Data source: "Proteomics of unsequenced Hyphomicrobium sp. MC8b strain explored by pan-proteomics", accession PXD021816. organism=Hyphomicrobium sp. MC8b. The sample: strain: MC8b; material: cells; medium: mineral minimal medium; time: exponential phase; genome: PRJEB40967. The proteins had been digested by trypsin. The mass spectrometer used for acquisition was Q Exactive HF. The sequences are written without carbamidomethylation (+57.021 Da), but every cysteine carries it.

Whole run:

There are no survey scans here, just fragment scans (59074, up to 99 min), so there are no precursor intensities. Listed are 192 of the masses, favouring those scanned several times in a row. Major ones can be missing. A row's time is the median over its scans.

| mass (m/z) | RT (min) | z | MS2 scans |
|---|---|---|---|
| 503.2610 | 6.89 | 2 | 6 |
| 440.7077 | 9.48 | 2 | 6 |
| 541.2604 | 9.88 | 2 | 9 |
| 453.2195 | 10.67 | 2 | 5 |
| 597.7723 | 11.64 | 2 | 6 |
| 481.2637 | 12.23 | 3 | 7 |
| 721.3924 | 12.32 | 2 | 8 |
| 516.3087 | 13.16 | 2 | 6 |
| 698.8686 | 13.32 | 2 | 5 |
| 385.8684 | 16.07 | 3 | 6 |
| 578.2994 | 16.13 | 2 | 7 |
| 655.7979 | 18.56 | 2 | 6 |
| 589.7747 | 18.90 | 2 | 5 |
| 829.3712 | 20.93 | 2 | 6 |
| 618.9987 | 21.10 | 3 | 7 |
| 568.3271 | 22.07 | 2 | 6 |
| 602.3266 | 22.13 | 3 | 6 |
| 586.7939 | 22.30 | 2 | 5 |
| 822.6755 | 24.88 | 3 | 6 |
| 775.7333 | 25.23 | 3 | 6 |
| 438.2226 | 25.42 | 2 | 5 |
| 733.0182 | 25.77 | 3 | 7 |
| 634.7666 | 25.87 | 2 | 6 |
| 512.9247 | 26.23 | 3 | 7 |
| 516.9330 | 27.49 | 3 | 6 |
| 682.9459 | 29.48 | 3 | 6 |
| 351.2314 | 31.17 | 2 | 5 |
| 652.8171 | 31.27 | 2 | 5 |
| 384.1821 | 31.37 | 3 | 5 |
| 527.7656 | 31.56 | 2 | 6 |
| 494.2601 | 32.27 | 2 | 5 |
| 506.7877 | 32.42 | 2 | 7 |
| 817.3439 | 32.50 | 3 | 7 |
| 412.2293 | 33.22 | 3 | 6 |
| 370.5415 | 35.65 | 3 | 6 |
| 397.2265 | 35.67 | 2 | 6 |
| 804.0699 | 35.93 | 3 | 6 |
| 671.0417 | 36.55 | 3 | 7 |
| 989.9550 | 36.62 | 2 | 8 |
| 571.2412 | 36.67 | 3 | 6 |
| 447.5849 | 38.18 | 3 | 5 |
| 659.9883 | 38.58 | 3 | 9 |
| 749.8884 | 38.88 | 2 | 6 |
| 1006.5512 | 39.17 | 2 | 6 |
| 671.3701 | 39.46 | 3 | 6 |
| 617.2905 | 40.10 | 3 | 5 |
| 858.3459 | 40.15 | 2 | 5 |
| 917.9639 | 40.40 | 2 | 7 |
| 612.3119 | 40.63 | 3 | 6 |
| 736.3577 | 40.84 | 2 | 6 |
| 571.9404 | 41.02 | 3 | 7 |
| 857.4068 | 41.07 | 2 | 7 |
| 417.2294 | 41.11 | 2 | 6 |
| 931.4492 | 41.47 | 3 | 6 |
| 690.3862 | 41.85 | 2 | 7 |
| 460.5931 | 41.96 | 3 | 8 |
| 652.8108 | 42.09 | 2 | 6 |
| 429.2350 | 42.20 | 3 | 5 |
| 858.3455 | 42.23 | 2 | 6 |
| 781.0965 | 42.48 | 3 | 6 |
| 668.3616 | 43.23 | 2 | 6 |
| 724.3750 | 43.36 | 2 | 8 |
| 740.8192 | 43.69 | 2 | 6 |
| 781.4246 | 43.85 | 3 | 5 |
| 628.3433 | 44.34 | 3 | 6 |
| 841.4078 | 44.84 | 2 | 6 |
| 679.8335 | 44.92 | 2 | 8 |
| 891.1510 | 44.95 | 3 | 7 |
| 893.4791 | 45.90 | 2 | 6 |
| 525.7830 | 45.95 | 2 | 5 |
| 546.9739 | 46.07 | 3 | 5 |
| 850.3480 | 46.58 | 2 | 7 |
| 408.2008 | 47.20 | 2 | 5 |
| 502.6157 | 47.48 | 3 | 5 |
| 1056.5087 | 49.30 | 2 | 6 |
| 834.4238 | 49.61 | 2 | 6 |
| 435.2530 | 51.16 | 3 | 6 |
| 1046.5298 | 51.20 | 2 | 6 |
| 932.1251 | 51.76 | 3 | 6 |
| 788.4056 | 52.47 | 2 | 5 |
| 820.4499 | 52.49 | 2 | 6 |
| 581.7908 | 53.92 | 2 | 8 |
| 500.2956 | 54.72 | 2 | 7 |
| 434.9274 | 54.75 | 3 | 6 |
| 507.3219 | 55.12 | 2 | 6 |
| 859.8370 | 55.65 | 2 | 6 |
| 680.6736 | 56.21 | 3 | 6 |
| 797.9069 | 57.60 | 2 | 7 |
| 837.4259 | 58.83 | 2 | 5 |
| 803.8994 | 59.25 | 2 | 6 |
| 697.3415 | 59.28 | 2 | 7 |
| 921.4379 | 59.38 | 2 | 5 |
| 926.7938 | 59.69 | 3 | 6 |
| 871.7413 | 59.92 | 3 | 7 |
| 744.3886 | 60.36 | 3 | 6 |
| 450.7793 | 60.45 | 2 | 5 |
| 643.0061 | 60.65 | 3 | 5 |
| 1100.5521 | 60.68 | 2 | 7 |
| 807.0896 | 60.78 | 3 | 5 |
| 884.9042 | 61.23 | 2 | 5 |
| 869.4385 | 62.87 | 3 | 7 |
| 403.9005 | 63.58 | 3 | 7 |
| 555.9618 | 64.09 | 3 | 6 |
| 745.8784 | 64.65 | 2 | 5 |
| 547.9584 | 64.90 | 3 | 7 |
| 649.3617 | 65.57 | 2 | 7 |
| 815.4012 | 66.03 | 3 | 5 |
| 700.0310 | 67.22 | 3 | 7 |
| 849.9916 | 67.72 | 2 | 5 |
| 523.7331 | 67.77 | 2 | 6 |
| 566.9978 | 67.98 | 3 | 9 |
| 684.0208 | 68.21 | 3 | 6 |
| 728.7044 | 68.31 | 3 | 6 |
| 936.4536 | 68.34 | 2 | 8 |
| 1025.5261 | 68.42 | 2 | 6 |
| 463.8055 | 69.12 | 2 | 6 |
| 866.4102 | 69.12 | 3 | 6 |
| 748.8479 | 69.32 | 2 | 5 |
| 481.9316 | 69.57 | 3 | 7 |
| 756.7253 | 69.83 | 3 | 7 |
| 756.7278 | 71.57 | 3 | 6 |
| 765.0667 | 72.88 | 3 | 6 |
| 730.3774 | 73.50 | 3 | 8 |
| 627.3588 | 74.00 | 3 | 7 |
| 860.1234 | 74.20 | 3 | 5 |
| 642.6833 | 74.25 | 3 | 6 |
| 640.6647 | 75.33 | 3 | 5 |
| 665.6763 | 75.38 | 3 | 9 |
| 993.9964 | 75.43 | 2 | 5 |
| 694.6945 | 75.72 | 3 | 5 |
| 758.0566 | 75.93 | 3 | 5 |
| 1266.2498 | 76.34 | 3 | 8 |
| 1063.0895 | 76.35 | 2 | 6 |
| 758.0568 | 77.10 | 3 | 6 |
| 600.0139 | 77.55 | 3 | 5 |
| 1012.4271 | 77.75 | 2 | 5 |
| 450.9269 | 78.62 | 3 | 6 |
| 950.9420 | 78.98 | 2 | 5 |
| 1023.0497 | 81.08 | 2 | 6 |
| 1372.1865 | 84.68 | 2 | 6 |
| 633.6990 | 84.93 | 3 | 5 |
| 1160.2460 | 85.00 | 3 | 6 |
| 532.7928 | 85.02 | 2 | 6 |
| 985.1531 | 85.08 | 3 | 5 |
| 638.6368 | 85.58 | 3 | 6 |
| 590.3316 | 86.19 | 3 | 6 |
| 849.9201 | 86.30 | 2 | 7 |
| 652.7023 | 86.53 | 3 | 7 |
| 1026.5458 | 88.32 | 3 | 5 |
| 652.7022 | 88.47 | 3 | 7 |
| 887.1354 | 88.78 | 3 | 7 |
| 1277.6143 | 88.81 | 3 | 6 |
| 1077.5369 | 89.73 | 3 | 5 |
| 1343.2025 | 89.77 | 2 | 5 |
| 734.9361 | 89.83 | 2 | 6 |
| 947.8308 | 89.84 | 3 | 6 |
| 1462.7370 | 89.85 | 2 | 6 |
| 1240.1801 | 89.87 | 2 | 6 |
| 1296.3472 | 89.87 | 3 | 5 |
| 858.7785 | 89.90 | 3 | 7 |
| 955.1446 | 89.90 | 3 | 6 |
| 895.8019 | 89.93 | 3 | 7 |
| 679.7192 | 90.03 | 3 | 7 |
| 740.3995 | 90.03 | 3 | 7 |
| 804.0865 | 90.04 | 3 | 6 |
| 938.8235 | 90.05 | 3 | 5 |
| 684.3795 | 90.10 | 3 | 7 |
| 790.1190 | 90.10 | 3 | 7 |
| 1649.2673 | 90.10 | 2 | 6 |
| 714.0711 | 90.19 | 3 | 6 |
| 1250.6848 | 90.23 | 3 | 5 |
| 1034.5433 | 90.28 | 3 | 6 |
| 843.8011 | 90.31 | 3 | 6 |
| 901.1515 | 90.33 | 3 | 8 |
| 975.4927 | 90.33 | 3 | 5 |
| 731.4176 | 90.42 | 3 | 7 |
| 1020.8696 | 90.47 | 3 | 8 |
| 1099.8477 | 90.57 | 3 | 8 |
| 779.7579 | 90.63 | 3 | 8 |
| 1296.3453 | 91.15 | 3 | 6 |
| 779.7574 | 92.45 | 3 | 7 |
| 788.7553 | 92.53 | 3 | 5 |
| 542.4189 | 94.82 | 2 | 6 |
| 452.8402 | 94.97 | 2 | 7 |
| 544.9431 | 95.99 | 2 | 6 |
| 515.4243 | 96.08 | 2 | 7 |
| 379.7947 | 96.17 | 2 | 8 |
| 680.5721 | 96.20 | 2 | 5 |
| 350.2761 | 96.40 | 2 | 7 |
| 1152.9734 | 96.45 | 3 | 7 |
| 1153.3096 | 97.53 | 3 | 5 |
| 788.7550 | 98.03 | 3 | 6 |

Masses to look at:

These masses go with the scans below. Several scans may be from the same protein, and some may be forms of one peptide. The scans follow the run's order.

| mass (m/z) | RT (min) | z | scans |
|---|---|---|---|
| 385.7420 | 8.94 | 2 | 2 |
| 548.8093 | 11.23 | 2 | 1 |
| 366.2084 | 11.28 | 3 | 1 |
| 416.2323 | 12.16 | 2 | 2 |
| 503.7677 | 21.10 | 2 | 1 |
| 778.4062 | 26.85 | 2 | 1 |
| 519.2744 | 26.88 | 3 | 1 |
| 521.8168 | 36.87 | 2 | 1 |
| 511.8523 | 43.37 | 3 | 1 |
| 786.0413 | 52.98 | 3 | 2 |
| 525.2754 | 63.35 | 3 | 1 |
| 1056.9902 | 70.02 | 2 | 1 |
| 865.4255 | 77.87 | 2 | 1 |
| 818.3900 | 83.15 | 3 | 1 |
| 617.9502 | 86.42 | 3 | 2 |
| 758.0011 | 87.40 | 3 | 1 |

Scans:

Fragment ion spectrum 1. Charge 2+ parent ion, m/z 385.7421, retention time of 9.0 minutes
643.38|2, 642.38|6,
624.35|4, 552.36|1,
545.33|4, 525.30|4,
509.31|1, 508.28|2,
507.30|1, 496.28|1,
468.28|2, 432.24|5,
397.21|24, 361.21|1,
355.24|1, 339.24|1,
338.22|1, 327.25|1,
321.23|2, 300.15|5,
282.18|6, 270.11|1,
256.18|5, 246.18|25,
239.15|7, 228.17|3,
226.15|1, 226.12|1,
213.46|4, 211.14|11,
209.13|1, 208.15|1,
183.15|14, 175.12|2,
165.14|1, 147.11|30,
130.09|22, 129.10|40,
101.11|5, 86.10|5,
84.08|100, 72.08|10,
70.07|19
Annotation:
| m/z | ion |
|---|---|
| 147.11 | y1 +K |
| 246.18 | y2 +V |
| 361.21 | y3 +D |
| 432.24 | y4 +A |
| 545.33 | y5 +L |
| 642.38 | y6 +P |
| 226.15 | b2 +KP |
| 339.24 | b3 +L |
| 525.30 | b5 +AD |
| 129.10 | y1-H2O |
| 130.09 | y1-NH3 |
| 228.17 | y2-H2O |
| 208.15 | b2-H2O |
| 209.13 | b2-NH3 |
| 321.23 | b3-H2O |
| 507.30 | b5-H2O |
| 508.28 | b5-NH3 |
| 101.11 | a1 |
| 282.18 | int. PLA |
| 300.15 | int. LAD |
| 397.21 | int. PLAD |
| 496.28 | int. PLADV |
| 70.07 | imm(P) |
| 72.08 | imm(V) |
| 84.08 | imm(K-NH3) |
| 86.10 | imm(L/I) |
Best match: KPLADVK, almost certain
From: Probable periplasmic serine endoprotease DegP-like (SAMN04488557_2653, A0A1I7NPR8, Hyphomicrobium facile)

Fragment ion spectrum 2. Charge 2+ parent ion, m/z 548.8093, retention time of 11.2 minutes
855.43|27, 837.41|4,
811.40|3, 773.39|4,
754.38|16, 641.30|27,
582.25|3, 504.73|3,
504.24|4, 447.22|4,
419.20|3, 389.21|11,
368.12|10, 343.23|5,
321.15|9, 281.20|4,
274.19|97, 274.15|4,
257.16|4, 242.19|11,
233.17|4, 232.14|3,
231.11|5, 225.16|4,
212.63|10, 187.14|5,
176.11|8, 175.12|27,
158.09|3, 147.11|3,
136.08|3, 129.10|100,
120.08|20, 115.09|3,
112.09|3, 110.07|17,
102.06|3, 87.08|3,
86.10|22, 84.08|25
Annotation:
| m/z | ion |
|---|---|
| 175.12 | y1 +R |
| 274.19 | y2 +V |
| 389.21 | y3 +D |
| 504.24 | y4 +D |
| 641.30 | y5 +H |
| 321.15 | y5^2 |
| 754.38 | y6 +L |
| 855.43 | y7 +T |
| 242.19 | b2 +LK |
| 343.23 | b3 +T |
| 158.09 | y1-NH3 |
| 257.16 | y2-NH3 |
| 837.41 | y7-H2O |
| 225.16 | b2-NH3 |
| 368.12 | int. HDD |
| 84.08 | imm(K-NH3) |
| 86.10 | imm(L/I) |
| 110.07 | imm(H) |
| 112.09 | imm(R-NH3) |
Best match: LKTLHDDVR, almost certain
From: Uncharacterized protein (SAMN04488557_0741, A0A1I7MY55, Hyphomicrobium facile)

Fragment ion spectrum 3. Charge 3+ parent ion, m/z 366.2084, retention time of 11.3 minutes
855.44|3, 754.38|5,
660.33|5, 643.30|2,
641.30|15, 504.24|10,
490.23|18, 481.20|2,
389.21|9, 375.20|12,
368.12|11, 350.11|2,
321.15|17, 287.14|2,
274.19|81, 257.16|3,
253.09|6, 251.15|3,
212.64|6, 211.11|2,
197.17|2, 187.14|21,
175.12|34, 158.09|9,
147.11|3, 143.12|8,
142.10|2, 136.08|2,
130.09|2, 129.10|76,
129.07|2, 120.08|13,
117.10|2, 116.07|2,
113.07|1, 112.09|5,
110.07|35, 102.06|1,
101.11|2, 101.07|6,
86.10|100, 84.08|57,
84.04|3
Same neutral mass as scan 2, at another charge and at about the same time. Recurring here: scan 2's y1, y2, y3, y4, y5, y5^2, y6 and y7.
Annotation:
| m/z | ion |
|---|---|
| 175.12 | y1 +R |
| 274.19 | y2 +V |
| 389.21 | y3 +D |
| 504.24 | y4 +D |
| 641.30 | y5 +H |
| 321.15 | y5^2 |
| 754.38 | y6 +L |
| 855.44 | y7 +T |
| 158.09 | y1-NH3 |
| 257.16 | y2-NH3 |
| 251.15 | int. LH |
| 253.09 | int. HD |
| 368.12 | int. HDD |
| 84.08 | imm(K-NH3) |
| 86.10 | imm(L/I) |
| 101.11 | imm(K) |
| 110.07 | imm(H) |
| 112.09 | imm(R-NH3) |
Best match: LKTLHDDVR, almost certain
From: Uncharacterized protein (SAMN04488557_0741, A0A1I7MY55, Hyphomicrobium facile)

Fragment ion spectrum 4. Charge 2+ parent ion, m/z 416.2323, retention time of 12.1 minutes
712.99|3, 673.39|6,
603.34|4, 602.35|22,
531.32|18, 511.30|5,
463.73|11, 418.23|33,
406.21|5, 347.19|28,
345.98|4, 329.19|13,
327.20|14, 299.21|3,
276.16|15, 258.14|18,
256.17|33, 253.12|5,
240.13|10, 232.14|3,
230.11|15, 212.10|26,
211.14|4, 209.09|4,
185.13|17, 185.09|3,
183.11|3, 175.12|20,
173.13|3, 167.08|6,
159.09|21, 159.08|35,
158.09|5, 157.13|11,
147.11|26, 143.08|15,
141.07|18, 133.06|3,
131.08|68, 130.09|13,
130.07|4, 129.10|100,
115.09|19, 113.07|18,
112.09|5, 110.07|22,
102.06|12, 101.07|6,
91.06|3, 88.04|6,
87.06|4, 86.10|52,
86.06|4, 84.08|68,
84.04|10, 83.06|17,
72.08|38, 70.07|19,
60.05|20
Annotation:
| m/z | ion |
|---|---|
| 147.11 | y1 +K |
| 276.16 | y2 +E |
| 347.19 | y3 +A |
| 418.23 | y4 +A |
| 531.32 | y5 +L |
| 602.35 | y6 +A |
| 673.39 | y7 +A |
| 159.08 | b2 +AS |
| 230.11 | b3 +A |
| 129.10 | y1-H2O |
| 130.09 | y1-NH3 |
| 258.14 | y2-H2O |
| 141.07 | b2-H2O |
| 212.10 | b3-H2O |
| 131.08 | a2 |
| 256.17 | int. AAL |
| 327.20 | int. AALA |
| 60.05 | imm(S) |
| 84.04 | imm(E-H2O) |
| 84.08 | imm(K-NH3) |
| 86.10 | imm(L/I) |
| 102.06 | imm(E) |
Best match: ASAALAAEK, almost certain
From: Vitamin B12-dependent ribonucleotide reductase (SAMN04488557_2751, A0A1I7NQ34, Hyphomicrobium facile)

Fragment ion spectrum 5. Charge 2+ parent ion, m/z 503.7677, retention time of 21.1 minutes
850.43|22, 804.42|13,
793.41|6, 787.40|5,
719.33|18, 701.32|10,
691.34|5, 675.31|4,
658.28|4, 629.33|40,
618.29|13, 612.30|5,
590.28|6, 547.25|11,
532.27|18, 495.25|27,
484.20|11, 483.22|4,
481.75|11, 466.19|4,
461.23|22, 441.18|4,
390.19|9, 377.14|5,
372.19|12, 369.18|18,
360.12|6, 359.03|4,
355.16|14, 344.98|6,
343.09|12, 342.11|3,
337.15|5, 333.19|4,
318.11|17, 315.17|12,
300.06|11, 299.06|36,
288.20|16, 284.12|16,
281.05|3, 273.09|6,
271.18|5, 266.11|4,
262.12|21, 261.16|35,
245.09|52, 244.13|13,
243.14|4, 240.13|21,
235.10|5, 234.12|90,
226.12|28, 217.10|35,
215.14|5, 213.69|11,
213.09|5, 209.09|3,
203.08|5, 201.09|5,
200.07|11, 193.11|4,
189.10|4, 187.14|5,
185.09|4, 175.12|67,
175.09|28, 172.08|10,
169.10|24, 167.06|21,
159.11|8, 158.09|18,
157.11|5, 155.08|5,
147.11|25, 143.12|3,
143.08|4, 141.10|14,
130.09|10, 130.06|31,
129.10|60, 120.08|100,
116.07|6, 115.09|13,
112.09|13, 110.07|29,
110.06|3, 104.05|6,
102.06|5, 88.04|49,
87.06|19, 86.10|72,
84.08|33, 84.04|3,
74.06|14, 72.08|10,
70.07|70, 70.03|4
Annotation:
| m/z | ion |
|---|---|
| 175.12 | y1 +R |
| 288.20 | y2 +L |
| 793.41 | y7 |
| 850.43 | y8 +G |
| 547.25 | b5 |
| 618.29 | b6 +A |
| 719.33 | b7 +T |
| 157.11 | y1-H2O |
| 158.09 | y1-NH3 |
| 271.18 | y2-NH3 |
| 701.32 | b7-H2O |
| 691.34 | a7 |
| 495.25 | parent-NH3^2 |
| 74.06 | imm(T) |
| 86.10 | imm(L/I) |
| 104.05 | imm(M) |
| 112.09 | imm(R-NH3) |
Best match: RGAMMATLR, highly likely
From: Vitamin B12-dependent ribonucleotide reductase (SAMN04488557_2751, A0A1I7NQ34, Hyphomicrobium facile)

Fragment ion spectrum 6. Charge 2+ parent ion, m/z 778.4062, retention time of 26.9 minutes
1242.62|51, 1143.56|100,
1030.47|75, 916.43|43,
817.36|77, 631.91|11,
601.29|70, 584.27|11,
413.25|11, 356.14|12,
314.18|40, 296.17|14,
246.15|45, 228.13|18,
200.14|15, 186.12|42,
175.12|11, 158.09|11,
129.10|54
Annotation: none made
Best match: none found

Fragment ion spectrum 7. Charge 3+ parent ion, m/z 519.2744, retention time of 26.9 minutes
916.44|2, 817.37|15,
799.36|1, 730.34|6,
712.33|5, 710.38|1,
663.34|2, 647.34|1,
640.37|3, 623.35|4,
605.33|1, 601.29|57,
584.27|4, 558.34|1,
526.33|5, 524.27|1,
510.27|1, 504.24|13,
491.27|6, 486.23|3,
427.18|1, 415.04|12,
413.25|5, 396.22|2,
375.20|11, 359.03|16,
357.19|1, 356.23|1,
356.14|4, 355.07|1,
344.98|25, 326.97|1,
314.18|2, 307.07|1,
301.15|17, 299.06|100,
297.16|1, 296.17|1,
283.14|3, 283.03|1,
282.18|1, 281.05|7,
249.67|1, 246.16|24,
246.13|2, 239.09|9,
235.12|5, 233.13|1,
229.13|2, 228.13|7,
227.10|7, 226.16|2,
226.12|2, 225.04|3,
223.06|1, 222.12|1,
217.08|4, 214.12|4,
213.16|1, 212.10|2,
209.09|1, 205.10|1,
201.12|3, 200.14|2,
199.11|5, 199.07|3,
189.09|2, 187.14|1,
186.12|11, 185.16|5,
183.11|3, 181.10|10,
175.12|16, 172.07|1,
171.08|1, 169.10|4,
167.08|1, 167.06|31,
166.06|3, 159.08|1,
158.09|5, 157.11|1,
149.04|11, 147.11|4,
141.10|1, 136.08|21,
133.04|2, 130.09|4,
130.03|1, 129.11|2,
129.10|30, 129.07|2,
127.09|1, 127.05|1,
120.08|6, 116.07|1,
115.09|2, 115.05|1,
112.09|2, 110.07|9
Annotation: none made
Best match: no reliable match

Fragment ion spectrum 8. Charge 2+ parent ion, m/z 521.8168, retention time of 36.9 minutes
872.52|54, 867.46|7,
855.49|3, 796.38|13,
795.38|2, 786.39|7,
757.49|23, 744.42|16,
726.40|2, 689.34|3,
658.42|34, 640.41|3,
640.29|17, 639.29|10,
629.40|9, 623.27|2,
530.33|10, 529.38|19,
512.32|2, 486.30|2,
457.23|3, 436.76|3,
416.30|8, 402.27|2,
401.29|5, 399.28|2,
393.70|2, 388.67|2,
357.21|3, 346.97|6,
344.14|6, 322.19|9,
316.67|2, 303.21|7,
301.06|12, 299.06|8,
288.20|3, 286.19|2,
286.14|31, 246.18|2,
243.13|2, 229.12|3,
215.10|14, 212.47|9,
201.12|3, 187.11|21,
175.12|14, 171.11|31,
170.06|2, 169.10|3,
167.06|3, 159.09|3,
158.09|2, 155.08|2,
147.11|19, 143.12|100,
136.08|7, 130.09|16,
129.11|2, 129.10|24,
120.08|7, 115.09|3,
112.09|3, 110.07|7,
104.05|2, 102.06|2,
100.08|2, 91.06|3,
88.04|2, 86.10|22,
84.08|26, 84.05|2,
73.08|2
Annotation:
| m/z | ion |
|---|---|
| 147.11 | y1 +K |
| 303.21 | y2 +R |
| 416.30 | y3 +L |
| 529.38 | y4 +L |
| 658.42 | y5 +E |
| 757.49 | y6 +V |
| 872.52 | y7 +D |
| 436.76 | y7^2 |
| 486.30 | y8^2 +V |
| 171.11 | b2 +AV |
| 286.14 | b3 +D |
| 129.10 | y1-H2O |
| 130.09 | y1-NH3 |
| 286.19 | y2-NH3 |
| 640.41 | y5-H2O |
| 855.49 | y7-NH3 |
| 143.12 | a2 |
| 187.11 | int. VD-CO |
| 201.12 | int. VE-CO |
| 215.10 | int. VD |
| 229.12 | int. VE |
| 243.13 | int. EL |
| 344.14 | int. DVE |
| 457.23 | int. DVEL |
| 84.05 | imm(E-H2O) |
| 84.08 | imm(K-NH3) |
| 86.10 | imm(L/I) |
| 88.04 | imm(D) |
| 102.06 | imm(E) |
| 112.09 | imm(R-NH3) |
| 129.11 | imm(R) |
Best match: AVDVELLRK, almost certain
From: a variant or close relative of Probable periplasmic serine endoprotease DegP-like (SAMN04488557_2653, A0A1I7NPR8, Hyphomicrobium facile)

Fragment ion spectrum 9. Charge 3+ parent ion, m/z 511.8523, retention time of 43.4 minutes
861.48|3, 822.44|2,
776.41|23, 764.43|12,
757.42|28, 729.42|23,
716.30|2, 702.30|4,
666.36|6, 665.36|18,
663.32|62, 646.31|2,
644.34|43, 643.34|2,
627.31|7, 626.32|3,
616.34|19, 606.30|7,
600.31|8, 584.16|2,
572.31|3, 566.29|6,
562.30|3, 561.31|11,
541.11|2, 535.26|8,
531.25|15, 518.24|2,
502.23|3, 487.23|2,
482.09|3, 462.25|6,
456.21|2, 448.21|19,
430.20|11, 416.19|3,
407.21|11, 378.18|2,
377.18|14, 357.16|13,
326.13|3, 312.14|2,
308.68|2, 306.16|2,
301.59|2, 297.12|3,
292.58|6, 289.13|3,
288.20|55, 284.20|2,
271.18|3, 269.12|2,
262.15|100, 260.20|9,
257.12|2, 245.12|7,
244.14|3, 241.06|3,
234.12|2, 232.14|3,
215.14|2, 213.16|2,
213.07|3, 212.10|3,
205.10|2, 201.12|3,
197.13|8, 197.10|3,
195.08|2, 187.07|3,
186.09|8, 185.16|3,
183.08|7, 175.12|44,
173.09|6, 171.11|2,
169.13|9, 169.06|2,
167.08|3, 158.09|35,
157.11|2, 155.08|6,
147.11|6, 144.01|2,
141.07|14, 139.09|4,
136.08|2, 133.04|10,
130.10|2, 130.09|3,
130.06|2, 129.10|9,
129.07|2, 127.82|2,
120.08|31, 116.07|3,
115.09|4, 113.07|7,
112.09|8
Annotation: none made
Best match: no peptide assigned
Part of the spectrum fits: GRSETLLLGAQTMR (3+), giving y1 175.12, y2 306.16, y3 407.21, b4 430.20, b5 531.25, y5 606.30, b6 644.34, y6 663.32, b7 757.42, y7 776.41

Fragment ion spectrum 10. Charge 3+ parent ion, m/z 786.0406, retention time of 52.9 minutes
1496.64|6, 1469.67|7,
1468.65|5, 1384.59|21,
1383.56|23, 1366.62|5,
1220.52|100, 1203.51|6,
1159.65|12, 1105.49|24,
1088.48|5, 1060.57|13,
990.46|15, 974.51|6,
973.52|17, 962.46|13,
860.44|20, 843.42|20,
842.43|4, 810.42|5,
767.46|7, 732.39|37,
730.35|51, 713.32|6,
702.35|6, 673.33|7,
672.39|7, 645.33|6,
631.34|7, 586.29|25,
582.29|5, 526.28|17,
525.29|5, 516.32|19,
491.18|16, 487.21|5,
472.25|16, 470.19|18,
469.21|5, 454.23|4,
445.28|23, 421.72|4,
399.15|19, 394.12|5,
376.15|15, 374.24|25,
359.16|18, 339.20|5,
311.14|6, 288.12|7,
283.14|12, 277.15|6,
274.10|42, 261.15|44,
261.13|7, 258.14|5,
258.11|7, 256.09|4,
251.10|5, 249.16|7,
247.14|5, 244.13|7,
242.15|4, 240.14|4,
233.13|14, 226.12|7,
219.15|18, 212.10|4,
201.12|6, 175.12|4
Annotation:
| m/z | ion |
|---|---|
| 261.15 | y2 +NK |
| 374.24 | y3 +I |
| 445.28 | y4 +A |
| 516.32 | y5 +A |
| 631.34 | y6 +D |
| 732.39 | y7 +T |
| 860.44 | y8 +Q |
| 973.52 | y9 +L |
| 1366.62 | y12 +DDY |
| 359.16 | b3 +SRD |
| 472.25 | b4 +I |
| 586.29 | b5 +N |
| 673.33 | b6 +S |
| 730.35 | b7 +G |
| 990.46 | b9 +PY |
| 1105.49 | b10 +D |
| 1220.52 | b11 +D |
| 1383.56 | b12 +Y |
| 1496.64 | b13 +L |
| 244.13 | y2-NH3 |
| 842.43 | y8-H2O |
| 843.42 | y8-NH3 |
| 421.72 | y8-H2O^2 |
| 454.23 | b4-H2O |
| 713.32 | b7-NH3 |
| 487.21 | b9-NH3^2 |
| 1088.48 | b10-NH3 |
| 1203.51 | b11-NH3 |
| 645.33 | a6 |
| 702.35 | a7 |
| 962.46 | a9 |
| 242.15 | int. LQ |
| 249.16 | int. YL-CO |
| 258.11 | int. DAA |
| 277.15 | int. YL |
| 288.12 | int. TDA |
| 376.15 | int. PYD |
| 394.12 | int. YDD |
| 491.18 | int. PYDD |
Best match: SRDINSGPYDDYLQTDAAINK, almost certain
From: Probable periplasmic serine endoprotease DegP-like (SAMN04488557_2653, A0A1I7NPR8, Hyphomicrobium facile)

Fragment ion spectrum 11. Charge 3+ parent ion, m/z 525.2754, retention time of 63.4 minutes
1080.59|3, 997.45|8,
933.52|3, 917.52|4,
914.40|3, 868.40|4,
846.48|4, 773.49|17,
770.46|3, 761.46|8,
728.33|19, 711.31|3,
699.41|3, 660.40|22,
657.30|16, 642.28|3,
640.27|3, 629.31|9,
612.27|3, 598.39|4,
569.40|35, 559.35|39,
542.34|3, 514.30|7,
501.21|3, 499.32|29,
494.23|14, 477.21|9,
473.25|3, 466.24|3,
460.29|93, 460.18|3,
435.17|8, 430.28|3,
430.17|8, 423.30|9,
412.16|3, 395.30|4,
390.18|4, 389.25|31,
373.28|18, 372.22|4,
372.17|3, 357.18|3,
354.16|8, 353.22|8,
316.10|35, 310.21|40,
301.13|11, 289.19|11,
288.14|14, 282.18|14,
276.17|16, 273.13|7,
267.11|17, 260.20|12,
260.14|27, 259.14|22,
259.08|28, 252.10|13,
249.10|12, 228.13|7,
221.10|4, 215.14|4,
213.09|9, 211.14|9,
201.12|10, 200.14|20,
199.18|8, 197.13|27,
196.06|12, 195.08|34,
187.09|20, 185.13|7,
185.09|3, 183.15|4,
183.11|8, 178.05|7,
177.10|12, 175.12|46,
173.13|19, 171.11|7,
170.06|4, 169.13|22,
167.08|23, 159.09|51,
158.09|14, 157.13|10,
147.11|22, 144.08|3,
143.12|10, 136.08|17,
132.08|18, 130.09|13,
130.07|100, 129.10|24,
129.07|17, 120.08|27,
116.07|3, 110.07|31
Annotation:
| m/z | ion |
|---|---|
| 175.12 | y1 +R |
| 276.17 | y2 +T |
| 389.25 | y3 +L |
| 460.29 | y4 +A |
| 559.35 | y5 +V |
| 660.40 | y6 +T |
| 846.48 | y7 +W |
| 917.52 | y8 +A |
| 1080.59 | y9 +Y |
| 228.13 | b2 +NL |
| 357.18 | b3 +E |
| 494.23 | b4 +H |
| 657.30 | b5 +Y |
| 728.33 | b6 +A |
| 914.40 | b7 +W |
| 158.09 | y1-NH3 |
| 259.14 | y2-NH3 |
| 372.22 | y3-NH3 |
| 542.34 | y5-NH3 |
| 477.21 | b4-NH3 |
| 640.27 | b5-NH3 |
| 711.31 | b6-NH3 |
| 997.45 | b8-H2O |
| 200.14 | a2 |
| 466.24 | a4 |
| 629.31 | a5 |
| 372.17 | int. HYA |
| 412.16 | int. EHY-H2O |
| 430.17 | int. EHY |
| 501.21 | int. EHYA |
| 110.07 | imm(H) |
| 136.08 | imm(Y) |
| 159.09 | imm(W) |
Best match: NLEHYAWTVALTR, almost certain
From: Vitamin B12-dependent ribonucleotide reductase (SAMN04488557_2751, A0A1I7NQ34, Hyphomicrobium facile)

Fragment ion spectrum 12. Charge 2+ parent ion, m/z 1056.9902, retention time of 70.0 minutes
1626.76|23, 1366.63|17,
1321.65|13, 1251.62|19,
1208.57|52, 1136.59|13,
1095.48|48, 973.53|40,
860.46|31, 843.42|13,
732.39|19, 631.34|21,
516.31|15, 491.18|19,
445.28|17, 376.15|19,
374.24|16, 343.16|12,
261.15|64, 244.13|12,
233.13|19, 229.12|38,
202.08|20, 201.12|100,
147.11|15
Compared with scan 10, the neutral mass is about 243.13 Da lighter. The peaks in common include that scan's y3, y4, y5, y6, y7, y8, y9 and y12. Moved by the same mass: scan 10's b4 to 229.12 (b2 here), b5 to 343.16 (b3 here).
Annotation:
| m/z | ion |
|---|---|
| 147.11 | y1 +K |
| 261.15 | y2 +N |
| 374.24 | y3 +I |
| 445.28 | y4 +A |
| 516.31 | y5 +A |
| 631.34 | y6 +D |
| 732.39 | y7 +T |
| 860.46 | y8 +Q |
| 973.53 | y9 +L |
| 1136.59 | y10 +Y |
| 1251.62 | y11 +D |
| 1366.63 | y12 +D |
| 1626.76 | y14 +PY |
| 229.12 | b2 +DI |
| 343.16 | b3 +N |
| 244.13 | y2-NH3 |
| 843.42 | y8-NH3 |
| 201.12 | a2 |
| 202.08 | int. NS |
| 376.15 | int. PYD |
| 491.18 | int. PYDD |
Best match: DINSGPYDDYLQTDAAINK, almost certain
From: Probable periplasmic serine endoprotease DegP-like (SAMN04488557_2653, A0A1I7NPR8, Hyphomicrobium facile)

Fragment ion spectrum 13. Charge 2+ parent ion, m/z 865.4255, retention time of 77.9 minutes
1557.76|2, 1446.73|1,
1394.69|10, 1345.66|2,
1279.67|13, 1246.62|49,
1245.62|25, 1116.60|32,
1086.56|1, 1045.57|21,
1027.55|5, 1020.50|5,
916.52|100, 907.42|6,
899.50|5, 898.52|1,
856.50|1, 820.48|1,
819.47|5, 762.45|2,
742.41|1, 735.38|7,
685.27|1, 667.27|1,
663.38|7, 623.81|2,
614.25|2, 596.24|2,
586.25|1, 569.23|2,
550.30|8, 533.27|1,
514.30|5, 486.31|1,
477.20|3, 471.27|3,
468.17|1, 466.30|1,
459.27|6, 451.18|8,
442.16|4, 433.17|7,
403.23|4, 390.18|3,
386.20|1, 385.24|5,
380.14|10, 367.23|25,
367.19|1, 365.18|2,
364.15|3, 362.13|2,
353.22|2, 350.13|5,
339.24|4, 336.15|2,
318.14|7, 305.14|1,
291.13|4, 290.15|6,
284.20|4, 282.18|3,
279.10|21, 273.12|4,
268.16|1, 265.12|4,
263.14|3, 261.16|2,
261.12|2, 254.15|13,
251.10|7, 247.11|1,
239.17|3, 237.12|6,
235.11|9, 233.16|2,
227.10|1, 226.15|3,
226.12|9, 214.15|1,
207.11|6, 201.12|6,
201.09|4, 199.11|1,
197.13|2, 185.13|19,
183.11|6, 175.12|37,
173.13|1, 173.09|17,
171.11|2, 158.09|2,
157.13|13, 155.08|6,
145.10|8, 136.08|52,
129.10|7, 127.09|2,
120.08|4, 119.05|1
Annotation:
| m/z | ion |
|---|---|
| 175.12 | y1 +R |
| 290.15 | y2 +D |
| 403.23 | y3 +I |
| 550.30 | y4 +F |
| 663.38 | y5 +I |
| 762.45 | y6 +V |
| 819.47 | y7 +G |
| 916.52 | y8 +P |
| 1045.57 | y9 +E |
| 1116.60 | y10 +A |
| 1279.67 | y11 +Y |
| 1394.69 | y12 +D |
| 1557.76 | y13 +Y |
| 173.09 | b2 +AT |
| 336.15 | b3 +Y |
| 451.18 | b4 +D |
| 614.25 | b5 +Y |
| 685.27 | b6 +A |
| 158.09 | y1-NH3 |
| 273.12 | y2-NH3 |
| 386.20 | y3-NH3 |
| 533.27 | y4-NH3 |
| 898.52 | y8-H2O |
| 899.50 | y8-NH3 |
| 1027.55 | y9-H2O |
| 155.08 | b2-H2O |
| 318.14 | b3-H2O |
| 433.17 | b4-H2O |
| 596.24 | b5-H2O |
| 667.27 | b6-H2O |
| 145.10 | a2 |
| 586.25 | a5 |
| 199.11 | int. EP-CO |
| 201.09 | int. AE |
| 207.11 | int. YA-CO |
| 227.10 | int. EP |
| 233.16 | int. IF-CO |
| 235.11 | int. YA |
| 237.12 | int. TY-CO |
| 247.11 | int. TY-H2O |
| 251.10 | int. YD-CO |
| 254.15 | int. PGV |
| 261.16 | int. IF |
| 265.12 | int. TY |
| 279.10 | int. YD |
| 350.13 | int. DYA |
| 364.15 | int. YAE |
| 367.23 | int. PGVI |
| 380.14 | int. TYD |
| 442.16 | int. YDY |
| 514.30 | int. PGVIF |
| 120.08 | imm(F) |
| 136.08 | imm(Y) |
Best match: ATYDYAEPGVIFIDR, almost certain
From: Vitamin B12-dependent ribonucleotide reductase (SAMN04488557_2751, A0A1I7NQ34, Hyphomicrobium facile)

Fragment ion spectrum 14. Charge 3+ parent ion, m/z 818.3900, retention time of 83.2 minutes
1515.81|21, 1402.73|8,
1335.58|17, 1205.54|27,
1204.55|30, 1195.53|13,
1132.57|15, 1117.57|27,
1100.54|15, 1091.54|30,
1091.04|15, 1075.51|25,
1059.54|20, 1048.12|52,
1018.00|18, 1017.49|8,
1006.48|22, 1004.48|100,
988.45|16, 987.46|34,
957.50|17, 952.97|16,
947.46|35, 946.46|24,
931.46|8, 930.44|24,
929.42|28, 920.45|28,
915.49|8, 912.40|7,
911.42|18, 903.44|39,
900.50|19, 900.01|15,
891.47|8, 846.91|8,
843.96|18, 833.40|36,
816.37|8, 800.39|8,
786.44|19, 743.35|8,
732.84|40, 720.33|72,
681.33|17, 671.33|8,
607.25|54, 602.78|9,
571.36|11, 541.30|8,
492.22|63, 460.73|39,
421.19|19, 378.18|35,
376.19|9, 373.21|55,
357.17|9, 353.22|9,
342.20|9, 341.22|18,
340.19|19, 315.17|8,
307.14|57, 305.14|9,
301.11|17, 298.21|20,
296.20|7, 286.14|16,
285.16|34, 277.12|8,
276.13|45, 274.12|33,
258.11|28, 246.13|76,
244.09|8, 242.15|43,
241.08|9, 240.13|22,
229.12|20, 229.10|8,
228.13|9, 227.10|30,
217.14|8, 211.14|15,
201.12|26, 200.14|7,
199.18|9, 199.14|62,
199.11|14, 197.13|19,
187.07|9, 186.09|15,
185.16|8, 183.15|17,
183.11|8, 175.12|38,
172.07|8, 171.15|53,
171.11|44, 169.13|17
Annotation:
| m/z | ion |
|---|---|
| 307.14 | y2 +CK |
| 378.18 | y3 +A |
| 492.22 | y4 +N |
| 607.25 | y5 +D |
| 720.33 | y6 +L |
| 947.46 | y8 +NL |
| 1004.48 | y9 +G |
| 1117.57 | y10 +L |
| 276.13 | b2 +FQ |
| 946.46 | b8 |
| 1075.51 | b9 +E |
| 1204.55 | b10 +E |
| 602.78 | b10^2 |
| 1335.58 | b11 +M |
| 930.44 | y8-NH3 |
| 987.46 | y9-NH3 |
| 1100.54 | y10-NH3 |
| 285.16 | int. LGN |
| 301.11 | int. DNA |
| 315.17 | int. GEK |
| 341.22 | int. NLL |
| 342.20 | int. LLD |
| 357.17 | int. QDL |
Best match: FQGEKQDLEEMLGNLLDNACK at M+1, almost certain
From: histidine kinase (SAMN04488557_4205, A0A1I7NX17, Hyphomicrobium facile)

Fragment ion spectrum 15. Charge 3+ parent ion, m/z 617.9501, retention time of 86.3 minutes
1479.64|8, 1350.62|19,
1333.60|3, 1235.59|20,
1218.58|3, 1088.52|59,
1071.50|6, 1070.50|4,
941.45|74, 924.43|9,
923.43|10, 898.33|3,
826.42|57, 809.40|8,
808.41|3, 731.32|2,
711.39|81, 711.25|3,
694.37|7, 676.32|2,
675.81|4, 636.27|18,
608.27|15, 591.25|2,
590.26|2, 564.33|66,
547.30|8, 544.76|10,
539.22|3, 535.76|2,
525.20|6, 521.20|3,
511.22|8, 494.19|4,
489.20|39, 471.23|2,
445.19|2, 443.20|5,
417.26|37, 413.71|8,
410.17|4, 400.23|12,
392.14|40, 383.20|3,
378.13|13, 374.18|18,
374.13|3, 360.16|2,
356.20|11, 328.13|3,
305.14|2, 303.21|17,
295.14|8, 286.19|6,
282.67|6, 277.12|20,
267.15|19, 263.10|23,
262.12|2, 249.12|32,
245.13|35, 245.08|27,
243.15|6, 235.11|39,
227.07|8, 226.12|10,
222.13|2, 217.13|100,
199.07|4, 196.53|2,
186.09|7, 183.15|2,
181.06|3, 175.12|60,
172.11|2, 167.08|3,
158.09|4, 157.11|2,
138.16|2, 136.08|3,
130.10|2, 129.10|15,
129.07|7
Annotation:
| m/z | ion |
|---|---|
| 175.12 | y1 +R |
| 303.21 | y2 +K |
| 417.26 | y3 +N |
| 564.33 | y4 +F |
| 282.67 | y4^2 |
| 711.39 | y5 +F |
| 356.20 | y5^2 |
| 826.42 | y6 +D |
| 413.71 | y6^2 |
| 941.45 | y7 +D |
| 471.23 | y7^2 |
| 1088.52 | y8 +F |
| 544.76 | y8^2 |
| 1235.59 | y9 +F |
| 1350.62 | y10 +D |
| 675.81 | y10^2 |
| 1479.64 | y11 +E |
| 129.07 | b2 +GA |
| 226.12 | b3 +P |
| 157.11 | y1-H2O |
| 158.09 | y1-NH3 |
| 286.19 | y2-NH3 |
| 400.23 | y3-NH3 |
| 547.30 | y4-NH3 |
| 694.37 | y5-NH3 |
| 808.41 | y6-H2O |
| 809.40 | y6-NH3 |
| 923.43 | y7-H2O |
| 924.43 | y7-NH3 |
| 1070.50 | y8-H2O |
| 731.32 | y11-H2O^2 |
| 217.13 | int. PF-CO |
| 227.07 | int. ED-H2O |
| 235.11 | int. DF-CO |
| 243.15 | int. NK |
| 245.08 | int. ED |
| 245.13 | int. PF |
| 249.12 | int. FE-CO |
| 262.12 | int. FN |
| 263.10 | int. DF |
| 267.15 | int. FF-CO |
| 277.12 | int. FE |
| 295.14 | int. FF |
| 378.13 | int. FDD |
| 392.14 | int. FED |
| 410.17 | int. DFF |
| 489.20 | int. PFED |
| 525.20 | int. DFFD |
| 539.22 | int. FEDF |
| 636.27 | int. PFEDF |
Best match: GAPFEDFFDDFFNKR, almost certain
From: Probable periplasmic serine endoprotease DegP-like (SAMN04488557_2653, A0A1I7NPR8, Hyphomicrobium facile)

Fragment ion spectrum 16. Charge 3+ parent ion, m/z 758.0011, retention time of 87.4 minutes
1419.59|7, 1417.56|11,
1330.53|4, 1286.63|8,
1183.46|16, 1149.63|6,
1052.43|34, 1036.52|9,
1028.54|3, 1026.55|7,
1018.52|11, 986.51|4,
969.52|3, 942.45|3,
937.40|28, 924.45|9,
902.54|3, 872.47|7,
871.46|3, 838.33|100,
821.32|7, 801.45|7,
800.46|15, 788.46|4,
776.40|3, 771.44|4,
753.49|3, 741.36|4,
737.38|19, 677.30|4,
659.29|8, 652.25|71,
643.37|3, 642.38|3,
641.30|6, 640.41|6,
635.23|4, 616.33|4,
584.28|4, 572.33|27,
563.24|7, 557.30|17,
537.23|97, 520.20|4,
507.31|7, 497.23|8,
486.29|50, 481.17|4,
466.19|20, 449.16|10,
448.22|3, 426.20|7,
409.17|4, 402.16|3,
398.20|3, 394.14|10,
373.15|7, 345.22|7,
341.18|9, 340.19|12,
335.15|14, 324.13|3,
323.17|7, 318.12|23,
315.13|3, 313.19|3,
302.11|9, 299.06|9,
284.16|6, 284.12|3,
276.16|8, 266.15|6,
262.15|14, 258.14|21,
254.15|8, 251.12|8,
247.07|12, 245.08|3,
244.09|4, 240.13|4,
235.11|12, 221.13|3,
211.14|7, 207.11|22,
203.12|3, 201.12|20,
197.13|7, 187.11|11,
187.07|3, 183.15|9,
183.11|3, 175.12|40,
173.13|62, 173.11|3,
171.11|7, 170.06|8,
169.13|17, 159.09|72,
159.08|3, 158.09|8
Annotation:
| m/z | ion |
|---|---|
| 175.12 | y1 +R |
| 335.15 | y2 +C |
| 466.19 | y3 +M |
| 537.23 | y4 +A |
| 652.25 | y5 +D |
| 838.33 | y6 +W |
| 937.40 | y7 +V |
| 1052.43 | y8 +D |
| 1183.46 | y9 +M |
| 1330.53 | y10 +F |
| 1417.56 | y11 +S |
| 201.12 | b2 +SI |
| 258.14 | b3 +G |
| 659.29 | b8 |
| 942.45 | b11 +PVS |
| 158.09 | y1-NH3 |
| 318.12 | y2-NH3 |
| 449.16 | y3-NH3 |
| 520.20 | y4-NH3 |
| 635.23 | y5-NH3 |
| 821.32 | y6-NH3 |
| 183.11 | b2-H2O |
| 240.13 | b3-H2O |
| 426.20 | b5-H2O |
| 497.23 | b6-H2O |
| 584.28 | b7-H2O |
| 641.30 | b8-H2O |
| 924.45 | b11-H2O |
| 173.13 | a2 |
| 159.08 | int. AS |
| 169.13 | int. PV-CO |
| 171.11 | int. IG |
| 187.07 | int. AD |
| 187.11 | int. VS |
| 197.13 | int. PV |
| 207.11 | int. SF-CO |
| 235.11 | int. SF |
| 244.09 | int. GAD |
| 247.07 | int. MD |
| 254.15 | int. GPV |
| 266.15 | int. PVS-H2O |
| 284.16 | int. PVS |
| 302.11 | int. WD |
| 315.13 | int. GADA |
| 341.18 | int. SGPV |
| 373.15 | int. WDA |
| 394.14 | int. FMD |
| 481.17 | int. SFMD |
| 677.30 | int. PVSFMD |
| 159.09 | imm(W) |
Best match: SIGADASGPVSFMDVWDAMCR, almost certain
From: Vitamin B12-dependent ribonucleotide reductase (SAMN04488557_2751, A0A1I7NQ34, Hyphomicrobium facile)

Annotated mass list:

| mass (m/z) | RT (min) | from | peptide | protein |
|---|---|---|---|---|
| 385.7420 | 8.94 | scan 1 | KPLADVK | Probable periplasmic serine endoprotease DegP-like (A0A1I7NPR8) |
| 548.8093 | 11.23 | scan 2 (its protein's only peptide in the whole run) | LKTLHDDVR | Uncharacterized protein (A0A1I7MY55) (rests on one peptide) |
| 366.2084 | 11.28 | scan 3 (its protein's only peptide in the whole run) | LKTLHDDVR | Uncharacterized protein (A0A1I7MY55) (rests on one peptide) |
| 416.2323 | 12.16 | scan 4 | ASAALAAEK | Vitamin B12-dependent ribonucleotide reductase (A0A1I7NQ34) |
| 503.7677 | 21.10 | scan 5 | RGAMMATLR | Vitamin B12-dependent ribonucleotide reductase (A0A1I7NQ34) |
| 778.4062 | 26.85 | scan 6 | unknown | - |
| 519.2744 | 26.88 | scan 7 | unknown | - |
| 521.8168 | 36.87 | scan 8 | AVDVELLRK | a variant or close relative of Probable periplasmic serine endoprotease DegP-like (A0A1I7NPR8) |
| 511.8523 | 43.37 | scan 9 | unknown | - |
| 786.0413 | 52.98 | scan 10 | SRDINSGPYDDYLQTDAAINK | Probable periplasmic serine endoprotease DegP-like (A0A1I7NPR8) |
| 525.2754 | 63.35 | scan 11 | NLEHYAWTVALTR | Vitamin B12-dependent ribonucleotide reductase (A0A1I7NQ34) |
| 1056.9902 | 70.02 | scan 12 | DINSGPYDDYLQTDAAINK | Probable periplasmic serine endoprotease DegP-like (A0A1I7NPR8) |
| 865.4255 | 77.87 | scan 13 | ATYDYAEPGVIFIDR | Vitamin B12-dependent ribonucleotide reductase (A0A1I7NQ34) |
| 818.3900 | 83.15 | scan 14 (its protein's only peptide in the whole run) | FQGEKQDLEEMLGNLLDNACK at M+1 | histidine kinase (A0A1I7NX17) (rests on one peptide) |
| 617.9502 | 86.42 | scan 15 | GAPFEDFFDDFFNKR | Probable periplasmic serine endoprotease DegP-like (A0A1I7NPR8) |
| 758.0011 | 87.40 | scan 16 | SIGADASGPVSFMDVWDAMCR | Vitamin B12-dependent ribonucleotide reductase (A0A1I7NQ34) |

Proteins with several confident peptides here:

- Scans 1, 8, 10, 12 and 15: 5 peptides of Probable periplasmic serine endoprotease DegP-like (SAMN04488557_2653, A0A1I7NPR8, Hyphomicrobium facile) or of its close relatives.
- Scans 4, 5, 11, 13 and 16: 5 peptides of Vitamin B12-dependent ribonucleotide reductase (SAMN04488557_2751, A0A1I7NQ34, Hyphomicrobium facile). These scans cover residues 137-157, 166-174, 240-254, 386-394 and 661-673 of its 804 residues.